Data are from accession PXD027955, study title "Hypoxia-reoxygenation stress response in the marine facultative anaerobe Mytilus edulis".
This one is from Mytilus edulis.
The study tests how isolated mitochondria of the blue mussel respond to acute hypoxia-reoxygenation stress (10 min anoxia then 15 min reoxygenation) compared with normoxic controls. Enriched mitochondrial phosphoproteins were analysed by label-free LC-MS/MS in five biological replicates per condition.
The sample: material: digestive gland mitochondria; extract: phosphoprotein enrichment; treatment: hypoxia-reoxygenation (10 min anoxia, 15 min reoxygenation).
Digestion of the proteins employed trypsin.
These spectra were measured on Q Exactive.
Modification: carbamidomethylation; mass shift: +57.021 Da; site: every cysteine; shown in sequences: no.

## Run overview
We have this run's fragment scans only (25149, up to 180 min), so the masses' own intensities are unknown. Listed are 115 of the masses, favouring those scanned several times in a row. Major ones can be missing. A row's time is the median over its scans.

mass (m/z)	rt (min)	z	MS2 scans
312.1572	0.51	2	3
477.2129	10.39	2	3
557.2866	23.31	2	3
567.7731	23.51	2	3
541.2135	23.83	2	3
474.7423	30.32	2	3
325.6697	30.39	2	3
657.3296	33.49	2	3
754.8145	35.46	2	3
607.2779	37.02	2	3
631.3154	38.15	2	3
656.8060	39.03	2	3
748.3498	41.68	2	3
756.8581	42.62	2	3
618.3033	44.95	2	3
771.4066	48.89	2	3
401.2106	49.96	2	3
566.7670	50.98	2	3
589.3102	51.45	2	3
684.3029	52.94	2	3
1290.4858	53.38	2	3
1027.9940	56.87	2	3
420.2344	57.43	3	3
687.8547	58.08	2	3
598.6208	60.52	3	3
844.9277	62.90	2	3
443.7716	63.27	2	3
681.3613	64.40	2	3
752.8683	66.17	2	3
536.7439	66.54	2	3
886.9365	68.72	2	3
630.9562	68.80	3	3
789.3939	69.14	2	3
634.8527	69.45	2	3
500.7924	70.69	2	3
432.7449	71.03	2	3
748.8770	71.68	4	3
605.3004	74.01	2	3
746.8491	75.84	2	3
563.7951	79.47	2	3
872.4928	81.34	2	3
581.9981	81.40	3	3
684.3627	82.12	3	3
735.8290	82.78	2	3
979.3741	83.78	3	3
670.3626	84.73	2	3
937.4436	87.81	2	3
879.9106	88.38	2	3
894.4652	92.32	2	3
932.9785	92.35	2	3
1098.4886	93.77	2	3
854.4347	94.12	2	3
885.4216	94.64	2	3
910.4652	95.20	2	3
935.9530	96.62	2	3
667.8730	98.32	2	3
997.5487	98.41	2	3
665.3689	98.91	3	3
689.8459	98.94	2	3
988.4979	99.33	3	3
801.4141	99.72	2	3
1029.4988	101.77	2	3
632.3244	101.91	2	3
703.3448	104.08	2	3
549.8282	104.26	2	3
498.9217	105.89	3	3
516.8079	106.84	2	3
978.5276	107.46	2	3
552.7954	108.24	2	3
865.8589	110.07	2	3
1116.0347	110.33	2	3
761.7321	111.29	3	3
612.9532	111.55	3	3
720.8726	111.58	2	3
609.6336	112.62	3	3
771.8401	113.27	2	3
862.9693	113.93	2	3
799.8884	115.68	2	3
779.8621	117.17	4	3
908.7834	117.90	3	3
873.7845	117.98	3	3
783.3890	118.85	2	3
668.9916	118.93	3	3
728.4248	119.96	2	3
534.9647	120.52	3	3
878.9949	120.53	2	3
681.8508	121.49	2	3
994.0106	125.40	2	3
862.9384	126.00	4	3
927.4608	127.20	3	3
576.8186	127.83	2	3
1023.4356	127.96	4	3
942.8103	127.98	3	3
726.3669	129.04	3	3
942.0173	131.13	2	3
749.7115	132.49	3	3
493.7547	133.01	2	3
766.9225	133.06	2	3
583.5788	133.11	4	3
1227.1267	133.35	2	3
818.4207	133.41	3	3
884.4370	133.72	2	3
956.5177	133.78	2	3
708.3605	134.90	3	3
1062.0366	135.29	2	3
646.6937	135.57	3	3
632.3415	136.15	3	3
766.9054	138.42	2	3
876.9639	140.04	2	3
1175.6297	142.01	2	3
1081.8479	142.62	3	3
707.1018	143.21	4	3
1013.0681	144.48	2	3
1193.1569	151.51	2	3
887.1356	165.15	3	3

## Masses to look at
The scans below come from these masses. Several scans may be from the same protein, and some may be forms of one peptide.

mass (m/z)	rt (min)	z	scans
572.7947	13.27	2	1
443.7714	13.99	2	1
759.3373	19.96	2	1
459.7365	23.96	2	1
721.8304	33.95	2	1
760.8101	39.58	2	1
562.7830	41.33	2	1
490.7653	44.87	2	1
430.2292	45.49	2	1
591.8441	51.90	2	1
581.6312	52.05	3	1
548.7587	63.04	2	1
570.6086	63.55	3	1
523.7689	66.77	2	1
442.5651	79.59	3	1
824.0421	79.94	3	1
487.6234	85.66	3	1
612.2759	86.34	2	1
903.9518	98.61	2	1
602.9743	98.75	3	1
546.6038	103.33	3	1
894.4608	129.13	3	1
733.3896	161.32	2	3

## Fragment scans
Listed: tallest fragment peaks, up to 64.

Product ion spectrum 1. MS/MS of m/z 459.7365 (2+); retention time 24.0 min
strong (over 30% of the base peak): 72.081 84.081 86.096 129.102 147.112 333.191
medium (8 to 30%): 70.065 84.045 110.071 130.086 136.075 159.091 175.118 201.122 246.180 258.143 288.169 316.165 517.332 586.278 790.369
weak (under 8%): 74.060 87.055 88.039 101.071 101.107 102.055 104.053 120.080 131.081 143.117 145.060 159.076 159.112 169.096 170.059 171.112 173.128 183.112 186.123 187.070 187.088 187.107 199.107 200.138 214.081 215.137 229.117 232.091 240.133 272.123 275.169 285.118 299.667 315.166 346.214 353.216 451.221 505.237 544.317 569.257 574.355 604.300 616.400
Peak annotations:
  147.112 y1+ +K
  333.191 y2+ +W
  505.237 y4+ +GD
  604.300 y5+ +V
  790.369 y7+ +GE
  186.123 b2+ +KG
  315.166 b3+ +E
  586.278 b6+ +VGD
  129.102 y1-H2O+
  130.086 y1-NH3+
  316.165 y2-NH3+
  169.096 b2-NH3+
  199.107 b4-NH3++
  569.257 b6-NH3+
  101.107 a1+
  451.221 precursor-NH3++
  272.123 int(VGD)
  72.081 imm(V)
  84.045 imm(E-H2O)
  84.081 imm(K-NH3)
  88.039 imm(D)
  102.055 imm(E)
  159.091 imm(W)
Proposed sequence: KGEVGDWK 0.99
Source protein: SULT1 (MEDL_35039, A0A8S3SUC5)

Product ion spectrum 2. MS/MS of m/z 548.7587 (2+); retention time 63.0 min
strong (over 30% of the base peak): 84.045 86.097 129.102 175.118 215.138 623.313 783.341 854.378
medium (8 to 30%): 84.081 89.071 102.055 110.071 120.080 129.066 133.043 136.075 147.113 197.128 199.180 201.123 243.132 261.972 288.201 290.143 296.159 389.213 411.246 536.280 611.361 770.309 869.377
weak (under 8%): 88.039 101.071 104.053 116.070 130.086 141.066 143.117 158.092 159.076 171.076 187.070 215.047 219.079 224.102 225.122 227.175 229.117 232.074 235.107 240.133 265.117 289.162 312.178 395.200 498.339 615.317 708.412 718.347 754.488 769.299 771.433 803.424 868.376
Peak annotations:
  175.118 y1+ +R
  290.143 y2+ +D
  389.213 y3+ +V
  536.280 y4+ +F
  623.313 y5+ +S
  783.341 y6+ +C
  854.378 y7+ +A
  243.132 b2+ +EI
  158.092 y1-NH3+
  225.122 b2-H2O+
  296.159 b3-H2O+
  102.055 a1+
  215.138 a2+
  232.074 int(AC)
  235.107 int(SF)
  84.045 imm(E-H2O)
  86.097 imm(L/I)
  88.039 imm(D)
  120.080 imm(F)
  133.043 imm(C(cam))
Proposed sequence: EIACSFVDR 0.99
Source protein: Serine/threonine-protein kinase (MEDL_68770, A0A8S3VJV4)

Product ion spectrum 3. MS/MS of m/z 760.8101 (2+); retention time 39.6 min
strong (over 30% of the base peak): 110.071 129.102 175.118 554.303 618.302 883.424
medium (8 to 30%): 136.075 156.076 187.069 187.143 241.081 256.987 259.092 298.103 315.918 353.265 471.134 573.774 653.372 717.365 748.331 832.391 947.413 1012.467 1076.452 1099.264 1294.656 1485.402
Peak annotations:
  175.118 y1+ +R
  618.302 y5+
  717.365 y6+ +V
  832.391 y7+ +D
  947.413 y8+ +D
  1076.452 y9+ +E
  187.069 b2+ +EG
  554.303 y5-CH4SO+
  883.424 y8-CH4SO+
  1012.467 y9-CH4SO+
  298.103 b3-H2O+
Proposed sequence: EGEEEDDVPM[Oxidation]AQR 0.99
Source protein: SPAG9 (MEDL_18120, A0A8S3RA38)

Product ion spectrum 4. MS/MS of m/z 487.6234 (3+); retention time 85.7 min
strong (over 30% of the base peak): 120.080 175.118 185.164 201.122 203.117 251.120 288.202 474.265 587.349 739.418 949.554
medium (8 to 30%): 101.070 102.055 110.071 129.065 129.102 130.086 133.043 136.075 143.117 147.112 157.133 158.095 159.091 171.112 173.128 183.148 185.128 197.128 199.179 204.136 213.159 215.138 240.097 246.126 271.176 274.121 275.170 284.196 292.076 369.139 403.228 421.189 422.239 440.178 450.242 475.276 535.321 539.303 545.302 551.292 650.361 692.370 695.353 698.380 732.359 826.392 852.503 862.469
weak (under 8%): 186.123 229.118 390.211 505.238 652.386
Peak annotations:
  175.118 y1+ +R
  539.303 y4+ +NLH
  652.386 y5+ +I
  739.418 y6+ +S
  852.503 y7+ +L
  949.554 y8+ +P
  475.276 y8++
  213.159 b2+ +VL
  284.196 b3+ +A
  185.164 a2+
  102.055 imm(E)
  110.071 imm(H)
Proposed sequence: VLAVEPLSINLHR 0.95
Source protein: Methyltransferase FkbM domain-containing protein (MEDL_46342, A0A8S3TIX9)
Likely co-fragmented peptide: FMCIFAGK/2 at m/z 487.23, with y1+ 147.112, y2+ 204.136, y3+ 275.170, y4+ 422.239, y5+ 535.321, y6+ 695.353, y7+ 826.392

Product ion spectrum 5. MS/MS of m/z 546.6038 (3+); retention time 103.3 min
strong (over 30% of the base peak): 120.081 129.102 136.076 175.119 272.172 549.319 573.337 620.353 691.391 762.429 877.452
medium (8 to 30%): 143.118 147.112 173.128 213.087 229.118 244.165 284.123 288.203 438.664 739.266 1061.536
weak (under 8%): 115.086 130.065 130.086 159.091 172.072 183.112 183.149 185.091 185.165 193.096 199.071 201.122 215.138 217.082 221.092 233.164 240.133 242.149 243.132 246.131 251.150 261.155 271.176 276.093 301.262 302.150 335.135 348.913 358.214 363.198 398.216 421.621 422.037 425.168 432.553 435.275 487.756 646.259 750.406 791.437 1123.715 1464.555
Peak annotations:
  175.119 y1+ +R
  288.203 y2+ +I
  435.275 y3+ +F
  549.319 y4+ +N
  620.353 y5+ +A
  691.391 y6+ +A
  762.429 y7+ +A
  877.452 y8+ +D
  487.756 y9++ +P
  1061.536 y10+ +S
  172.072 b2+ +NG
  335.135 b3+ +Y
  271.176 y2-NH3+
  173.128 int(LS-CO)
  183.112 int(LS-H2O)
  185.091 int(SP)
  193.096 int(GY-CO)
  201.122 int(LS)
  213.087 int(PD)
  215.138 int(EL-CO)
  221.092 int(GY)
  243.132 int(EL)
  284.123 int(PDA)
  120.081 imm(F)
  136.076 imm(Y)
Proposed sequence: NGYELSPDAAANFIR 0.99
Source protein: Proteasome subunit beta (MEDL_53670, A0A8S3UC60)

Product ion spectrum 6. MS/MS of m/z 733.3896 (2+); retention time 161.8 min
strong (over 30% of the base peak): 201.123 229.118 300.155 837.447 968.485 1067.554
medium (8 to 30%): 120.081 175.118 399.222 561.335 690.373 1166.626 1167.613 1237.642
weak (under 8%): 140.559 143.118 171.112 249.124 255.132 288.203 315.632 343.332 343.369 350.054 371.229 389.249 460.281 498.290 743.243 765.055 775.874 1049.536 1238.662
Peak annotations: -
Proposed sequence: no reliable match

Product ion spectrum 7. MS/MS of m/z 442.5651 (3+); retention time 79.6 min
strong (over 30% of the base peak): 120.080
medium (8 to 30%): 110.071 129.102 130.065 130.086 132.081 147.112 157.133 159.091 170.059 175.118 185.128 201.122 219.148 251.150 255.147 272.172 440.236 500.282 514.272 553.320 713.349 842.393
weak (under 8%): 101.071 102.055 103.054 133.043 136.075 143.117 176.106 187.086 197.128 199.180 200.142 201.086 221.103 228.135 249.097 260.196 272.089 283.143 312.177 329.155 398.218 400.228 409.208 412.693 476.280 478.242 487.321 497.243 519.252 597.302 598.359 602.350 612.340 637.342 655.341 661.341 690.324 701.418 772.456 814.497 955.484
Peak annotations:
  175.118 y1+ +R
  312.177 y2+ +H
  440.236 y3+ +Q
  553.320 y4+ +I
  713.349 y5+ +C
  842.393 y6+ +E
  955.484 y7+ +L
  478.242 y7++
  412.693 y6-H2O++
  272.172 a2+
  101.071 imm(Q)
  102.055 imm(E)
  110.071 imm(H)
  133.043 imm(C(cam))
  159.091 imm(W)
Proposed sequence: WLALECIQHR 0.99
Source protein: Receptor protein-tyrosine kinase (MEDL_55070, A0A8S3UNZ7)

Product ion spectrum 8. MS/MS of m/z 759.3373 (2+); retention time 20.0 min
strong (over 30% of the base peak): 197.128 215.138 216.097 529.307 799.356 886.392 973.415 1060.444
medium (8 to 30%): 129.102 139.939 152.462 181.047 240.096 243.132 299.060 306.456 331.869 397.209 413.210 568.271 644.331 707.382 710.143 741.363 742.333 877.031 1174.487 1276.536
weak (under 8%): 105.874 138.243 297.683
Peak annotations:
  397.209 y3+ +SYK
  568.271 y5+ +GN
  742.333 y7+ +SS
  799.356 y8+ +G
  886.392 y9+ +S
  973.415 y10+ +S
  1060.444 y11+ +S
  1174.487 y12+ +N
  243.132 b2+ +EI
  129.102 y1-H2O+
  215.138 a2+
  216.097 int(TN)
Proposed sequence: EITNSSSGSSGNSYK 0.99
Source protein: Exocyst complex component 5 (MEDL_68057, A0A8S3VND3)

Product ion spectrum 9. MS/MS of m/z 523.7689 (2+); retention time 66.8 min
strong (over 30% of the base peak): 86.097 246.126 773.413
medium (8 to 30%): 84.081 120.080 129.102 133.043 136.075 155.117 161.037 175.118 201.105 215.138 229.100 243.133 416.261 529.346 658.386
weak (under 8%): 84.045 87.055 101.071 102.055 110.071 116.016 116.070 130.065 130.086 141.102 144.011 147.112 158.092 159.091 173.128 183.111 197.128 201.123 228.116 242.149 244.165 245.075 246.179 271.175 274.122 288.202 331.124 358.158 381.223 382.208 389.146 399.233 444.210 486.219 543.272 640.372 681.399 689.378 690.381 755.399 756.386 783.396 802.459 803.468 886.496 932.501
Peak annotations:
  175.118 y1+ +R
  288.202 y2+ +L
  416.261 y3+ +Q
  529.346 y4+ +I
  658.386 y5+ +E
  773.413 y6+ +D
  886.496 y7+ +I
  274.122 b2+ +CI
  389.146 b3+ +D
  158.092 y1-NH3+
  271.175 y2-NH3+
  399.233 y3-NH3+
  640.372 y5-H2O+
  755.399 y6-H2O+
  756.386 y6-NH3+
  133.043 a1+
  246.126 a2+
  215.138 int(EI-CO)
  242.149 int(IQ)
  243.133 int(EI)
  245.075 int(DE)
  358.158 int(IDE)
  486.219 int(DEIQ)
  84.045 imm(E-H2O)
  86.097 imm(L/I)
  101.071 imm(Q)
  102.055 imm(E)
Proposed sequence: CIDEIQLR 0.99
Source protein: Proteasome subunit beta (MEDL_53670, A0A8S3UC60)

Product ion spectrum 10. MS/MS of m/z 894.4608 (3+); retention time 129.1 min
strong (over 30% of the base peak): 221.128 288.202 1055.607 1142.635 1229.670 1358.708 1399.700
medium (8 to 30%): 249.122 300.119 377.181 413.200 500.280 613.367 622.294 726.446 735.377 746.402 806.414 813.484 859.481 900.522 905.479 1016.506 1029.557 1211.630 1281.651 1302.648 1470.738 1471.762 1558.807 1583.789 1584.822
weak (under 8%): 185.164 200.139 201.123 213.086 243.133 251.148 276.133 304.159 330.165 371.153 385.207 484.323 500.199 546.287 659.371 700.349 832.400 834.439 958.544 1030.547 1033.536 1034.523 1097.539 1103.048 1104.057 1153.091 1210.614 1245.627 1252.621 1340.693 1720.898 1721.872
Peak annotations:
  288.202 y2+ +LR
  500.280 y4+ +PD
  613.367 y5+ +L
  726.446 y6+ +I
  813.484 y7+ +S
  900.522 y8+ +S
  1029.557 y9+ +E
  1245.627 y11+ +SE
  1302.648 y12+ +G
  1399.700 y13+ +P
  700.349 y13++
  1470.738 y14+ +A
  1720.898 y16+ +HL
  1103.048 y21++
  249.122 b2+ +TF
  377.181 b3+ +Q
  1097.539 b10+
  1210.614 b11+ +L
  1281.651 b12+ +A
  221.128 a2+
  201.123 int(SI)
  213.086 int(PD)
  251.148 int(HL)
  276.133 int(FQ)
  371.153 int(PGSE)
  500.199 int(PGSEE)
Proposed sequence: TFQVGDAIQHLAPGSEESSILPDLR with an M+1 precursor 0.99
Source protein: SULT1 (MEDL_35039, A0A8S3SUC5)

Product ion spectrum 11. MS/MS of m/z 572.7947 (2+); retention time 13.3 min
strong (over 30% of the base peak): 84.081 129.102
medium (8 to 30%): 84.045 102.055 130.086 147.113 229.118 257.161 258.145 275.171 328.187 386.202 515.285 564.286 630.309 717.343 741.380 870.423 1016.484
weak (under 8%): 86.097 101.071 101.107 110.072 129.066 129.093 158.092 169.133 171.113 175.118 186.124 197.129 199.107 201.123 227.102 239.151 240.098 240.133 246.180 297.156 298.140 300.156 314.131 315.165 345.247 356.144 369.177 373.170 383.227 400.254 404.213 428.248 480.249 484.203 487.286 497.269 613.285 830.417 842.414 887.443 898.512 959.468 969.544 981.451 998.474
Peak annotations:
  147.113 y1+ +K
  717.343 y6+
  830.417 y7+ +I
  1016.484 y9+ +DA
  315.165 b3+ +KDA
  428.248 b4+ +I
  998.474 b9+
  129.102 y1-H2O+
  130.086 y1-NH3+
  258.145 y2-H2O+
  227.102 b2-NH3+
  297.156 b3-H2O+
  298.140 b3-NH3+
  981.451 b9-NH3+
  101.107 a1+
  400.254 a4+
  564.286 precursor-NH3++
  300.156 int(DAI)
  383.227 int(AITP)
  84.045 imm(E-H2O)
  84.081 imm(K-NH3)
  86.097 imm(L/I)
  102.055 imm(E)
Proposed sequence: KDAITPNEEK 0.70; none of these 0.30
Source protein: ATP-dependent DNA helicase (MEDL_56615, A0A8S3UFR1), if the peptide is right

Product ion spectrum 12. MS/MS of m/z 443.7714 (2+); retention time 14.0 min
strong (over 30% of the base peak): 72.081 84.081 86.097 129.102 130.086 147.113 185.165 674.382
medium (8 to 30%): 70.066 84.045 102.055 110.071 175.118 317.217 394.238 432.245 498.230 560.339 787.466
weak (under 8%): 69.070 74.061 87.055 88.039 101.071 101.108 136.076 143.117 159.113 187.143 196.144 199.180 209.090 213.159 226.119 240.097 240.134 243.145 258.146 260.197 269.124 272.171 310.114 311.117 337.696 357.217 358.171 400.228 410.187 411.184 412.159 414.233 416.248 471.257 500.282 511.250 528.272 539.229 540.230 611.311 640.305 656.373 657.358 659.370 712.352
Peak annotations:
  147.113 y1+ +K
  260.197 y2+ +I
  317.217 y3+ +G
  432.245 y4+ +D
  560.339 y5+ +K
  674.382 y6+ +N
  337.696 y6++
  787.466 y7+ +I
  394.238 y7++
  213.159 b2+ +VI
  129.102 y1-H2O+
  130.086 y1-NH3+
  414.233 y4-H2O+
  656.373 y6-H2O+
  657.358 y6-NH3+
  185.165 a2+
  243.145 int(NK)
  358.171 int(NKD)
  471.257 int(INKD)
  72.081 imm(V)
  84.081 imm(K-NH3)
  86.097 imm(L/I)
  87.055 imm(N)
  88.039 imm(D)
  101.108 imm(K)
Proposed sequence: VINKDGIK 0.99
Source protein: Proteasome subunit beta (MEDL_53670, A0A8S3UC60)

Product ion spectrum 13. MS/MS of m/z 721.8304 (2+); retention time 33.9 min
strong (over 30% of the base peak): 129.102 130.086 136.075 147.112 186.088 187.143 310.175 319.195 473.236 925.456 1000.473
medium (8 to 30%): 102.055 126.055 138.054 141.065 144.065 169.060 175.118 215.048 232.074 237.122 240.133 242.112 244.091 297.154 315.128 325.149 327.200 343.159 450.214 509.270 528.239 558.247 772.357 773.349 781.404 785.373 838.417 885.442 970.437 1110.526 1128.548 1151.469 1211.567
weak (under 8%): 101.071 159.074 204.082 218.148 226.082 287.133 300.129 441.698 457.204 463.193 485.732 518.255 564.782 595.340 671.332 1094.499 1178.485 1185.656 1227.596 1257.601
Peak annotations:
  147.112 y1+ +K
  218.148 y2+ +A
  319.195 y3+ +T
  595.340 y5+ +YI
  781.404 y7+ +GE
  838.417 y8+ +G
  925.456 y9+ +S
  1110.526 y11+ +GQ
  232.074 b2+ +AC
  129.102 y1-H2O+
  130.086 y1-NH3+
  518.255 y10-H2O++
  204.082 a2+
  226.082 int(GGE-H2O)
  244.091 int(GGE)
  287.133 int(TGQ)
  101.071 imm(Q)
  102.055 imm(E)
  136.075 imm(Y)
Proposed sequence: ACTGQSGGEYITAK 0.99
Source protein: Receptor protein-tyrosine kinase (MEDL_55070, A0A8S3UNZ7)

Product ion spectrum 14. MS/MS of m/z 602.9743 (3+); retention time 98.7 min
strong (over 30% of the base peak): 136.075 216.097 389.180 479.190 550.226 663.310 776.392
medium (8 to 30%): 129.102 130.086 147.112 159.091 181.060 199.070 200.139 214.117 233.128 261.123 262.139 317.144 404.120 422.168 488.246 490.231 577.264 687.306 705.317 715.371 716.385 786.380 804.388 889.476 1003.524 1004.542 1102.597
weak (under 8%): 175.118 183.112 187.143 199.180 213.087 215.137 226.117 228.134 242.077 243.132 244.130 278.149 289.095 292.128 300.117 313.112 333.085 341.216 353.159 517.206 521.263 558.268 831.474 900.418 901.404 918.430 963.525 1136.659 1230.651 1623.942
Peak annotations:
  147.112 y1+ +K
  262.139 y2+ +D
  422.168 y3+ +C
  479.190 y4+ +G
  550.226 y5+ +A
  663.310 y6+ +L
  776.392 y7+ +L
  889.476 y8+ +L
  1003.524 y9+ +N
  1102.597 y10+ +V
  1230.651 y11+ +Q
  216.097 b2+ +SQ
  317.144 b3+ +T
  577.264 b5+ +PY
  705.317 b6+ +Q
  804.388 b7+ +V
  918.430 b8+ +N
  129.102 y1-H2O+
  130.086 y1-NH3+
  244.130 y2-H2O+
  199.070 b2-NH3+
  300.117 b3-NH3+
  687.306 b6-H2O+
  786.380 b7-H2O+
  900.418 b8-H2O+
  901.404 b8-NH3+
  200.139 int(QV-CO)
  214.117 int(VN)
  228.134 int(QV)
  233.128 int(PY-CO)
  261.123 int(PY)
  289.095 int(AGC)
  292.128 int(YQ)
  333.085 int(GCD)
  341.216 int(NLL)
  389.180 int(PYQ)
  404.120 int(AGCD)
  488.246 int(PYQV)
  490.231 int(QTPY)
  715.371 int(PYQVNL)
  136.075 imm(Y)
Proposed sequence: SQTPYQVNLLLAGCDK 0.99
Source protein: Proteasome subunit beta (MEDL_53670, A0A8S3UC60)

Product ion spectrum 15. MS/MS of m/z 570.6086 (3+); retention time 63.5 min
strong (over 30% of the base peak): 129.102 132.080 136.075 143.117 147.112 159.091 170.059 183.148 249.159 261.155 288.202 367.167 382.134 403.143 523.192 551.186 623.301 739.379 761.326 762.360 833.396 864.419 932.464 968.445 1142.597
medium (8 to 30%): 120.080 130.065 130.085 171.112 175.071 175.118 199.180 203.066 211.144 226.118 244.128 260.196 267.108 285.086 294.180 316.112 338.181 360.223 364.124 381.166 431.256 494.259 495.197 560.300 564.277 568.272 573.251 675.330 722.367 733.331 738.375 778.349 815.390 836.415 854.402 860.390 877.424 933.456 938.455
Peak annotations: -
Proposed sequence: unknown

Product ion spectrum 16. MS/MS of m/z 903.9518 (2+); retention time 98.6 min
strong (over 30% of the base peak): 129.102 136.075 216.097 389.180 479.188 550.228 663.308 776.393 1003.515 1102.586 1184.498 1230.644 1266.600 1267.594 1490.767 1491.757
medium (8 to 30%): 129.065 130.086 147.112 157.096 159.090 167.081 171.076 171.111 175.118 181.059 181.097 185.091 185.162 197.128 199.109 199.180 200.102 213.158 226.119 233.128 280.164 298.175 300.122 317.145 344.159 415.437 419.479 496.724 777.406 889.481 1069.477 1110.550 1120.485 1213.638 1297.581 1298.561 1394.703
The same neutral mass as scan 14, in a different charge state and at about the same time. Recurring here: that scan's y4+, y5+, y6+, y7+, y8+, y9+, y10+ and y11+.
Peak annotations:
  147.112 y1+ +K
  479.188 y4+ +GCD
  550.228 y5+ +A
  663.308 y6+ +L
  776.393 y7+ +L
  889.481 y8+ +L
  1003.515 y9+ +N
  1102.586 y10+ +V
  1230.644 y11+ +Q
  1490.767 y13+ +PY
  216.097 b2+ +SQ
  317.145 b3+ +T
  129.102 y1-H2O+
  130.086 y1-NH3+
  300.122 b3-NH3+
  129.065 int(AG)
  389.180 int(PYQ)
  136.075 imm(Y)
Proposed sequence: SQTPYQVNLLLAGCDK 0.99
Source protein: Proteasome subunit beta (MEDL_53670, A0A8S3UC60)

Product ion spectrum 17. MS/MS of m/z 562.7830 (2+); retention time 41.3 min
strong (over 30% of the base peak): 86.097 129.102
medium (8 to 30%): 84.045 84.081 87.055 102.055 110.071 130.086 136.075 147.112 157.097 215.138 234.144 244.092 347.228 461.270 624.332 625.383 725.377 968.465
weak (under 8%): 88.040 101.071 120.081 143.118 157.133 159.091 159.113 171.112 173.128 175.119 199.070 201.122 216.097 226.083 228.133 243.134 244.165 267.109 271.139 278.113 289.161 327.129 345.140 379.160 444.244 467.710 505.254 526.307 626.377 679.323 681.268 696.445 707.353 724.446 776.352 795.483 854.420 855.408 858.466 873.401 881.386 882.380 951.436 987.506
Peak annotations:
  147.112 y1+ +K
  234.144 y2+ +S
  347.228 y3+ +L
  461.270 y4+ +N
  624.332 y5+ +Y
  725.377 y6+ +T
  854.420 y7+ +E
  968.465 y8+ +N
  157.097 b2+ +GV
  271.139 b3+ +N
  130.086 y1-NH3+
  444.244 y4-NH3+
  951.436 y8-NH3+
  873.401 b8-H2O+
  129.102 a2+
  173.128 int(LS-CO)
  201.122 int(LS)
  216.097 int(NE-CO)
  226.083 int(NE-H2O)
  228.133 int(NL)
  244.092 int(NE)
  278.113 int(YN)
  327.129 int(NET-H2O)
  345.140 int(NET)
  379.160 int(TYN)
  84.045 imm(E-H2O)
  84.081 imm(K-NH3)
  86.097 imm(L/I)
  87.055 imm(N)
  102.055 imm(E)
  136.075 imm(Y)
Proposed sequence: GVNETYNLSK 0.99
Source protein: Serine/threonine-protein kinase (MEDL_68770, A0A8S3VJV4)

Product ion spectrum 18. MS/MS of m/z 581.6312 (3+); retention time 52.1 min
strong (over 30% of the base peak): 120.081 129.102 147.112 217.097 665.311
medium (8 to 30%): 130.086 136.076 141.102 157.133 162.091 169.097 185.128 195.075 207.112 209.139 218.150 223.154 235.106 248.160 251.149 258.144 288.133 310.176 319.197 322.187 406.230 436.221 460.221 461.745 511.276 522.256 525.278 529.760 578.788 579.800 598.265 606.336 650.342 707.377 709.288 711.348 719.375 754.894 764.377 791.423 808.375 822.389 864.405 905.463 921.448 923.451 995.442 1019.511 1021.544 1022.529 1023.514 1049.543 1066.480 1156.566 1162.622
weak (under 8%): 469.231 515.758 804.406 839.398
Peak annotations:
  147.112 y1+ +K
  218.150 y2+ +A
  319.197 y3+ +T
  406.230 y4+ +S
  791.423 y8+
  905.463 y9+ +N
  1019.511 y10+ +N
  1156.566 y11+ +H
  578.788 y11++
  719.375 y14++ +PAL
  754.894 y15++ +A
  235.106 b2+ +FS
  129.102 y1-H2O+
  130.086 y1-NH3+
  217.097 b2-H2O+
  288.133 b3-H2O+
  207.112 a2+
  141.102 int(AP-CO)
  157.133 int(AL-CO)
  169.097 int(AP)
  185.128 int(AL)
  223.154 int(LH-CO)
  251.149 int(LH)
  322.187 int(ALH)
  120.081 imm(F)
Proposed sequence: FSAPALHNNANSLSTAK 0.99
Source protein: SLC4A7 (MEDL_56183, A0A8S3UJN4)
Likely co-fragmented peptide: IKADRDNHVLHVTDTGIGMTK/4 at m/z 581.06, with y2+ 248.160, y4+ 436.221, y7+ 707.377, y9+ 923.451, b9+ 1049.543

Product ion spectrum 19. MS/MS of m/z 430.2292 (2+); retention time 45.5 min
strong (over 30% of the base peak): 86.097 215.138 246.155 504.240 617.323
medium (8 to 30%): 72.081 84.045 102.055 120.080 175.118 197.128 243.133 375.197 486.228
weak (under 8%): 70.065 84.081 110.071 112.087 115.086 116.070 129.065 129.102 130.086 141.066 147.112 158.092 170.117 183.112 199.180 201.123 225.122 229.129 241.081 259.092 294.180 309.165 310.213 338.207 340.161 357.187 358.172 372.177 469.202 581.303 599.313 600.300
Peak annotations:
  175.118 y1+ +R
  246.155 y2+ +A
  375.197 y3+ +E
  504.240 y4+ +E
  617.323 y5+ +L
  309.165 y5++
  243.133 b2+ +EL
  158.092 y1-NH3+
  229.129 y2-NH3+
  357.187 y3-H2O+
  358.172 y3-NH3+
  486.228 y4-H2O+
  599.313 y5-H2O+
  600.300 y5-NH3+
  225.122 b2-H2O+
  338.207 b3-H2O+
  102.055 a1+
  215.138 a2+
  241.081 int(EE-H2O)
  259.092 int(EE)
  372.177 int(LEE)
  84.045 imm(E-H2O)
  86.097 imm(L/I)
  112.087 imm(R-NH3)
Proposed sequence: ELLEEAR 0.98
Source protein: Receptor protein-tyrosine kinase (MEDL_55070, A0A8S3UNZ7)

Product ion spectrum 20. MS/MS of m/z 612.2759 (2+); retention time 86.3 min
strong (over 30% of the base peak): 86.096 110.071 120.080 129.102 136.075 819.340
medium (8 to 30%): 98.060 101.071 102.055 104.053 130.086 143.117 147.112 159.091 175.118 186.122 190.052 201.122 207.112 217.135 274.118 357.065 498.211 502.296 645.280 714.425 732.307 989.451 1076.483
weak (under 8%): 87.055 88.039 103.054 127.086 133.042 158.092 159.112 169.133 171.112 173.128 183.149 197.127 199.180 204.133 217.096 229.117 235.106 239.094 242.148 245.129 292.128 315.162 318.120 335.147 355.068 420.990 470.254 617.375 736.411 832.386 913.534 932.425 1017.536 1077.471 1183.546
Peak annotations:
  175.118 y1+ +R
  335.147 y2+ +C
  498.211 y3+ +Y
  645.280 y4+ +F
  732.307 y5+ +S
  819.340 y6+ +S
  932.425 y7+ +L
  989.451 y8+ +G
  1076.483 y9+ +S
  235.106 b2+ +FS
  292.128 b3+ +G
  158.092 y1-NH3+
  318.120 y2-NH3+
  217.096 b2-H2O+
  274.118 b3-H2O+
  207.112 a2+
  143.117 int(GL-CO)
  171.112 int(GL)
  173.128 int(LS-CO)
  201.122 int(LS)
  86.096 imm(L/I)
  120.080 imm(F)
  133.042 imm(C(cam))
  136.075 imm(Y)
Proposed sequence: FSGLSSFYCR 0.90
Source protein: RAB20 (MEDL_13770, A0A8S3QXM0)

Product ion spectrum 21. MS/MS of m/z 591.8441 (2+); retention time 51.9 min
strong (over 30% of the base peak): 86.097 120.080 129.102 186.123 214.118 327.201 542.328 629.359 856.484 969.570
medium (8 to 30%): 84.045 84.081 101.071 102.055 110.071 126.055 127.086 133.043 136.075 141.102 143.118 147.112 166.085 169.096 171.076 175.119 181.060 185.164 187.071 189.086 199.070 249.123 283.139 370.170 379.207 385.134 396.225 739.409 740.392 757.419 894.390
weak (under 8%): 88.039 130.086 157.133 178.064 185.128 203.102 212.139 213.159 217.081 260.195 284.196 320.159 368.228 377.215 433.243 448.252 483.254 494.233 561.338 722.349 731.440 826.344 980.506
Peak annotations:
  147.112 y1+ +K
  260.195 y2+ +I
  542.328 y5+ +PGQ
  629.359 y6+ +S
  757.419 y7+ +Q
  856.484 y8+ +V
  969.570 y9+ +L
  214.118 b2+ +NV
  327.201 b3+ +L
  129.102 y1-H2O+
  130.086 y1-NH3+
  739.409 y7-H2O+
  740.392 y7-NH3+
  186.123 a2+
  185.164 int(VL-CO)
  213.159 int(VL)
  283.139 int(PGQ)
  370.170 int(QSPG)
  396.225 int(PGQI)
  84.045 imm(Q-NH3)
  84.081 imm(K-NH3)
  86.097 imm(L/I)
  101.071 imm(Q)
Proposed sequence: NVLVQSPGQIK 0.99
Source protein: Receptor protein-tyrosine kinase (MEDL_55070, A0A8S3UNZ7)

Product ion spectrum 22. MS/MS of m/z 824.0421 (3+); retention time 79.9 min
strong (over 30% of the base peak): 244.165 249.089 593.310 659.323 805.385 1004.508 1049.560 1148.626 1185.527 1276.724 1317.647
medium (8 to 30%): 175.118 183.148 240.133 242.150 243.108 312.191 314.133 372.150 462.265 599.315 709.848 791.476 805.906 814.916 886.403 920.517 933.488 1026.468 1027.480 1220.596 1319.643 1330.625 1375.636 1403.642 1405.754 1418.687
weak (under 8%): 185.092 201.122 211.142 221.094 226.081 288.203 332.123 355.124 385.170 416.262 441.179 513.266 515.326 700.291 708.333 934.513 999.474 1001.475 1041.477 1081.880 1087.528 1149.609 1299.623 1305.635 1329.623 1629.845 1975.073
Peak annotations:
  175.118 y1+ +R
  288.203 y2+ +L
  462.265 y4+ +SS
  593.310 y5+ +M
  708.333 y6+ +D
  805.385 y7+ +P
  933.488 y8+ +K
  1004.508 y9+ +A
  1220.596 y11+ +TD
  1317.647 y12+ +P
  659.323 y12++
  1418.687 y13+ +T
  709.848 y13++
  814.916 y15++ +PI
  1001.475 y18++ +EDE
  249.089 b2+ +M[Oxidation]T
  1299.623 y12-H2O+
  805.906 y15-H2O++
  185.092 b2-CH4SO+
  221.094 a2+
  183.148 int(PI-CO)
  201.122 int(SL)
  211.142 int(PI)
  312.191 int(PIT)
  314.133 int(PTD)
  385.170 int(PTDA)
  513.266 int(PTDAK)
Proposed sequence: M[Oxidation]TGYEDEPITPTDAKPDMSSLR 0.99
Source protein: Receptor protein-tyrosine kinase (MEDL_55070, A0A8S3UNZ7)

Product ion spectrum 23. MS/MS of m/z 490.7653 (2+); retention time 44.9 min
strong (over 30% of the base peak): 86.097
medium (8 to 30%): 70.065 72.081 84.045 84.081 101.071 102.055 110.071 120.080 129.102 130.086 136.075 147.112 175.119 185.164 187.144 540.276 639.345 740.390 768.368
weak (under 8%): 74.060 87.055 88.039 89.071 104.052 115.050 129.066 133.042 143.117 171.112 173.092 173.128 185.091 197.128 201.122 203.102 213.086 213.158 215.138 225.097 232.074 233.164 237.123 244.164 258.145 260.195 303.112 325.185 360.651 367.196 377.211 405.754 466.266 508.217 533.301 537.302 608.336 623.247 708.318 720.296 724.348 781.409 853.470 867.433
Peak annotations:
  147.112 y1+ +K
  367.196 y3+ +GY
  466.266 y4+ +V
  537.302 y5+ +A
  608.336 y6+ +A
  768.368 y7+ +C
  867.433 y8+ +V
  213.158 b2+ +LV
  129.102 y1-H2O+
  130.086 y1-NH3+
  185.164 a2+
  143.117 int(AV-CO)
  171.112 int(AV)
  232.074 int(CA)
  303.112 int(CAA)
  72.081 imm(V)
  84.081 imm(K-NH3)
  86.097 imm(L/I)
  133.042 imm(C(cam))
  136.075 imm(Y)
Proposed sequence: LVCAAVGYK 0.99
Source protein: Soluble scavenger receptor cysteine-rich domain-containing protein SSC5D,Neurotrypsin (MEDL_49988, A0A8S3TVN9)

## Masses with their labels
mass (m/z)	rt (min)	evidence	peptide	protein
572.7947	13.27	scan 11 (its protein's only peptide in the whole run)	KDAITPNEEK (uncertain)	ATP-dependent DNA helicase (A0A8S3UFR1), if the peptide is right (rests on one peptide)
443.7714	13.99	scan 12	VINKDGIK	Proteasome subunit beta (A0A8S3UC60)
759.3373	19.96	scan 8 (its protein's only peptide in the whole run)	EITNSSSGSSGNSYK	Exocyst complex component 5 (A0A8S3VND3) (rests on one peptide)
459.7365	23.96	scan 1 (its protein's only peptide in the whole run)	KGEVGDWK	SULT1 (A0A8S3SUC5) (rests on one peptide)
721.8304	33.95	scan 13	ACTGQSGGEYITAK	Receptor protein-tyrosine kinase (A0A8S3UNZ7)
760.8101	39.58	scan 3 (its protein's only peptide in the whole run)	EGEEEDDVPM[Oxidation]AQR	SPAG9 (A0A8S3RA38) (rests on one peptide)
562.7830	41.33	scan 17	GVNETYNLSK	Serine/threonine-protein kinase (A0A8S3VJV4)
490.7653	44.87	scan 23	LVCAAVGYK	Soluble scavenger receptor cysteine-rich domain-containing protein SSC5D,Neurotrypsin (A0A8S3TVN9)
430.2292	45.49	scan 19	ELLEEAR	Receptor protein-tyrosine kinase (A0A8S3UNZ7)
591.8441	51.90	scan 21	NVLVQSPGQIK	Receptor protein-tyrosine kinase (A0A8S3UNZ7)
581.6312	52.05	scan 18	FSAPALHNNANSLSTAK	SLC4A7 (A0A8S3UJN4)
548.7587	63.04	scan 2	EIACSFVDR	Serine/threonine-protein kinase (A0A8S3VJV4)
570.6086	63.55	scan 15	no label	-
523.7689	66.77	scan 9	CIDEIQLR	Proteasome subunit beta (A0A8S3UC60)
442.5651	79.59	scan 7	WLALECIQHR	Receptor protein-tyrosine kinase (A0A8S3UNZ7)
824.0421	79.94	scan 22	M[Oxidation]TGYEDEPITPTDAKPDMSSLR	Receptor protein-tyrosine kinase (A0A8S3UNZ7)
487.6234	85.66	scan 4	VLAVEPLSINLHR	Methyltransferase FkbM domain-containing protein (A0A8S3TIX9)
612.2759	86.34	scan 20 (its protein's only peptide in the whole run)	FSGLSSFYCR	RAB20 (A0A8S3QXM0) (rests on one peptide)
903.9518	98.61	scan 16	SQTPYQVNLLLAGCDK	Proteasome subunit beta (A0A8S3UC60)
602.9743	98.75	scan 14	SQTPYQVNLLLAGCDK	Proteasome subunit beta (A0A8S3UC60)
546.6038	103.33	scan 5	NGYELSPDAAANFIR	Proteasome subunit beta (A0A8S3UC60)
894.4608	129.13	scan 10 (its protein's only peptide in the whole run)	TFQVGDAIQHLAPGSEESSILPDLR with an M+1 precursor	SULT1 (A0A8S3SUC5) (rests on one peptide)
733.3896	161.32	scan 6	no label	-

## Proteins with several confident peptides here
- Scans 1 and 10: 2 peptides of SULT1 (MEDL_35039, A0A8S3SUC5). These scans cover residues 33-57 and 283-290 of its 320 residues.
- Scans 2 and 17: 2 peptides of Serine/threonine-protein kinase (MEDL_68770, A0A8S3VJV4). These scans cover residues 37-45 and 822-831 of its 842 residues.
- Scans 5, 9, 12, 14 and 16: 4 peptides of Proteasome subunit beta (MEDL_53670, A0A8S3UC60). These scans cover residues 71-85, 94-109, 163-170 and 182-189 of its 201 residues.
- Scans 7, 13, 19, 21 and 22: 5 peptides of Receptor protein-tyrosine kinase (MEDL_55070, A0A8S3UNZ7). These scans cover residues 292-305, 814-835, 888-894, 972-982 and 1010-1019 of its 1405 residues.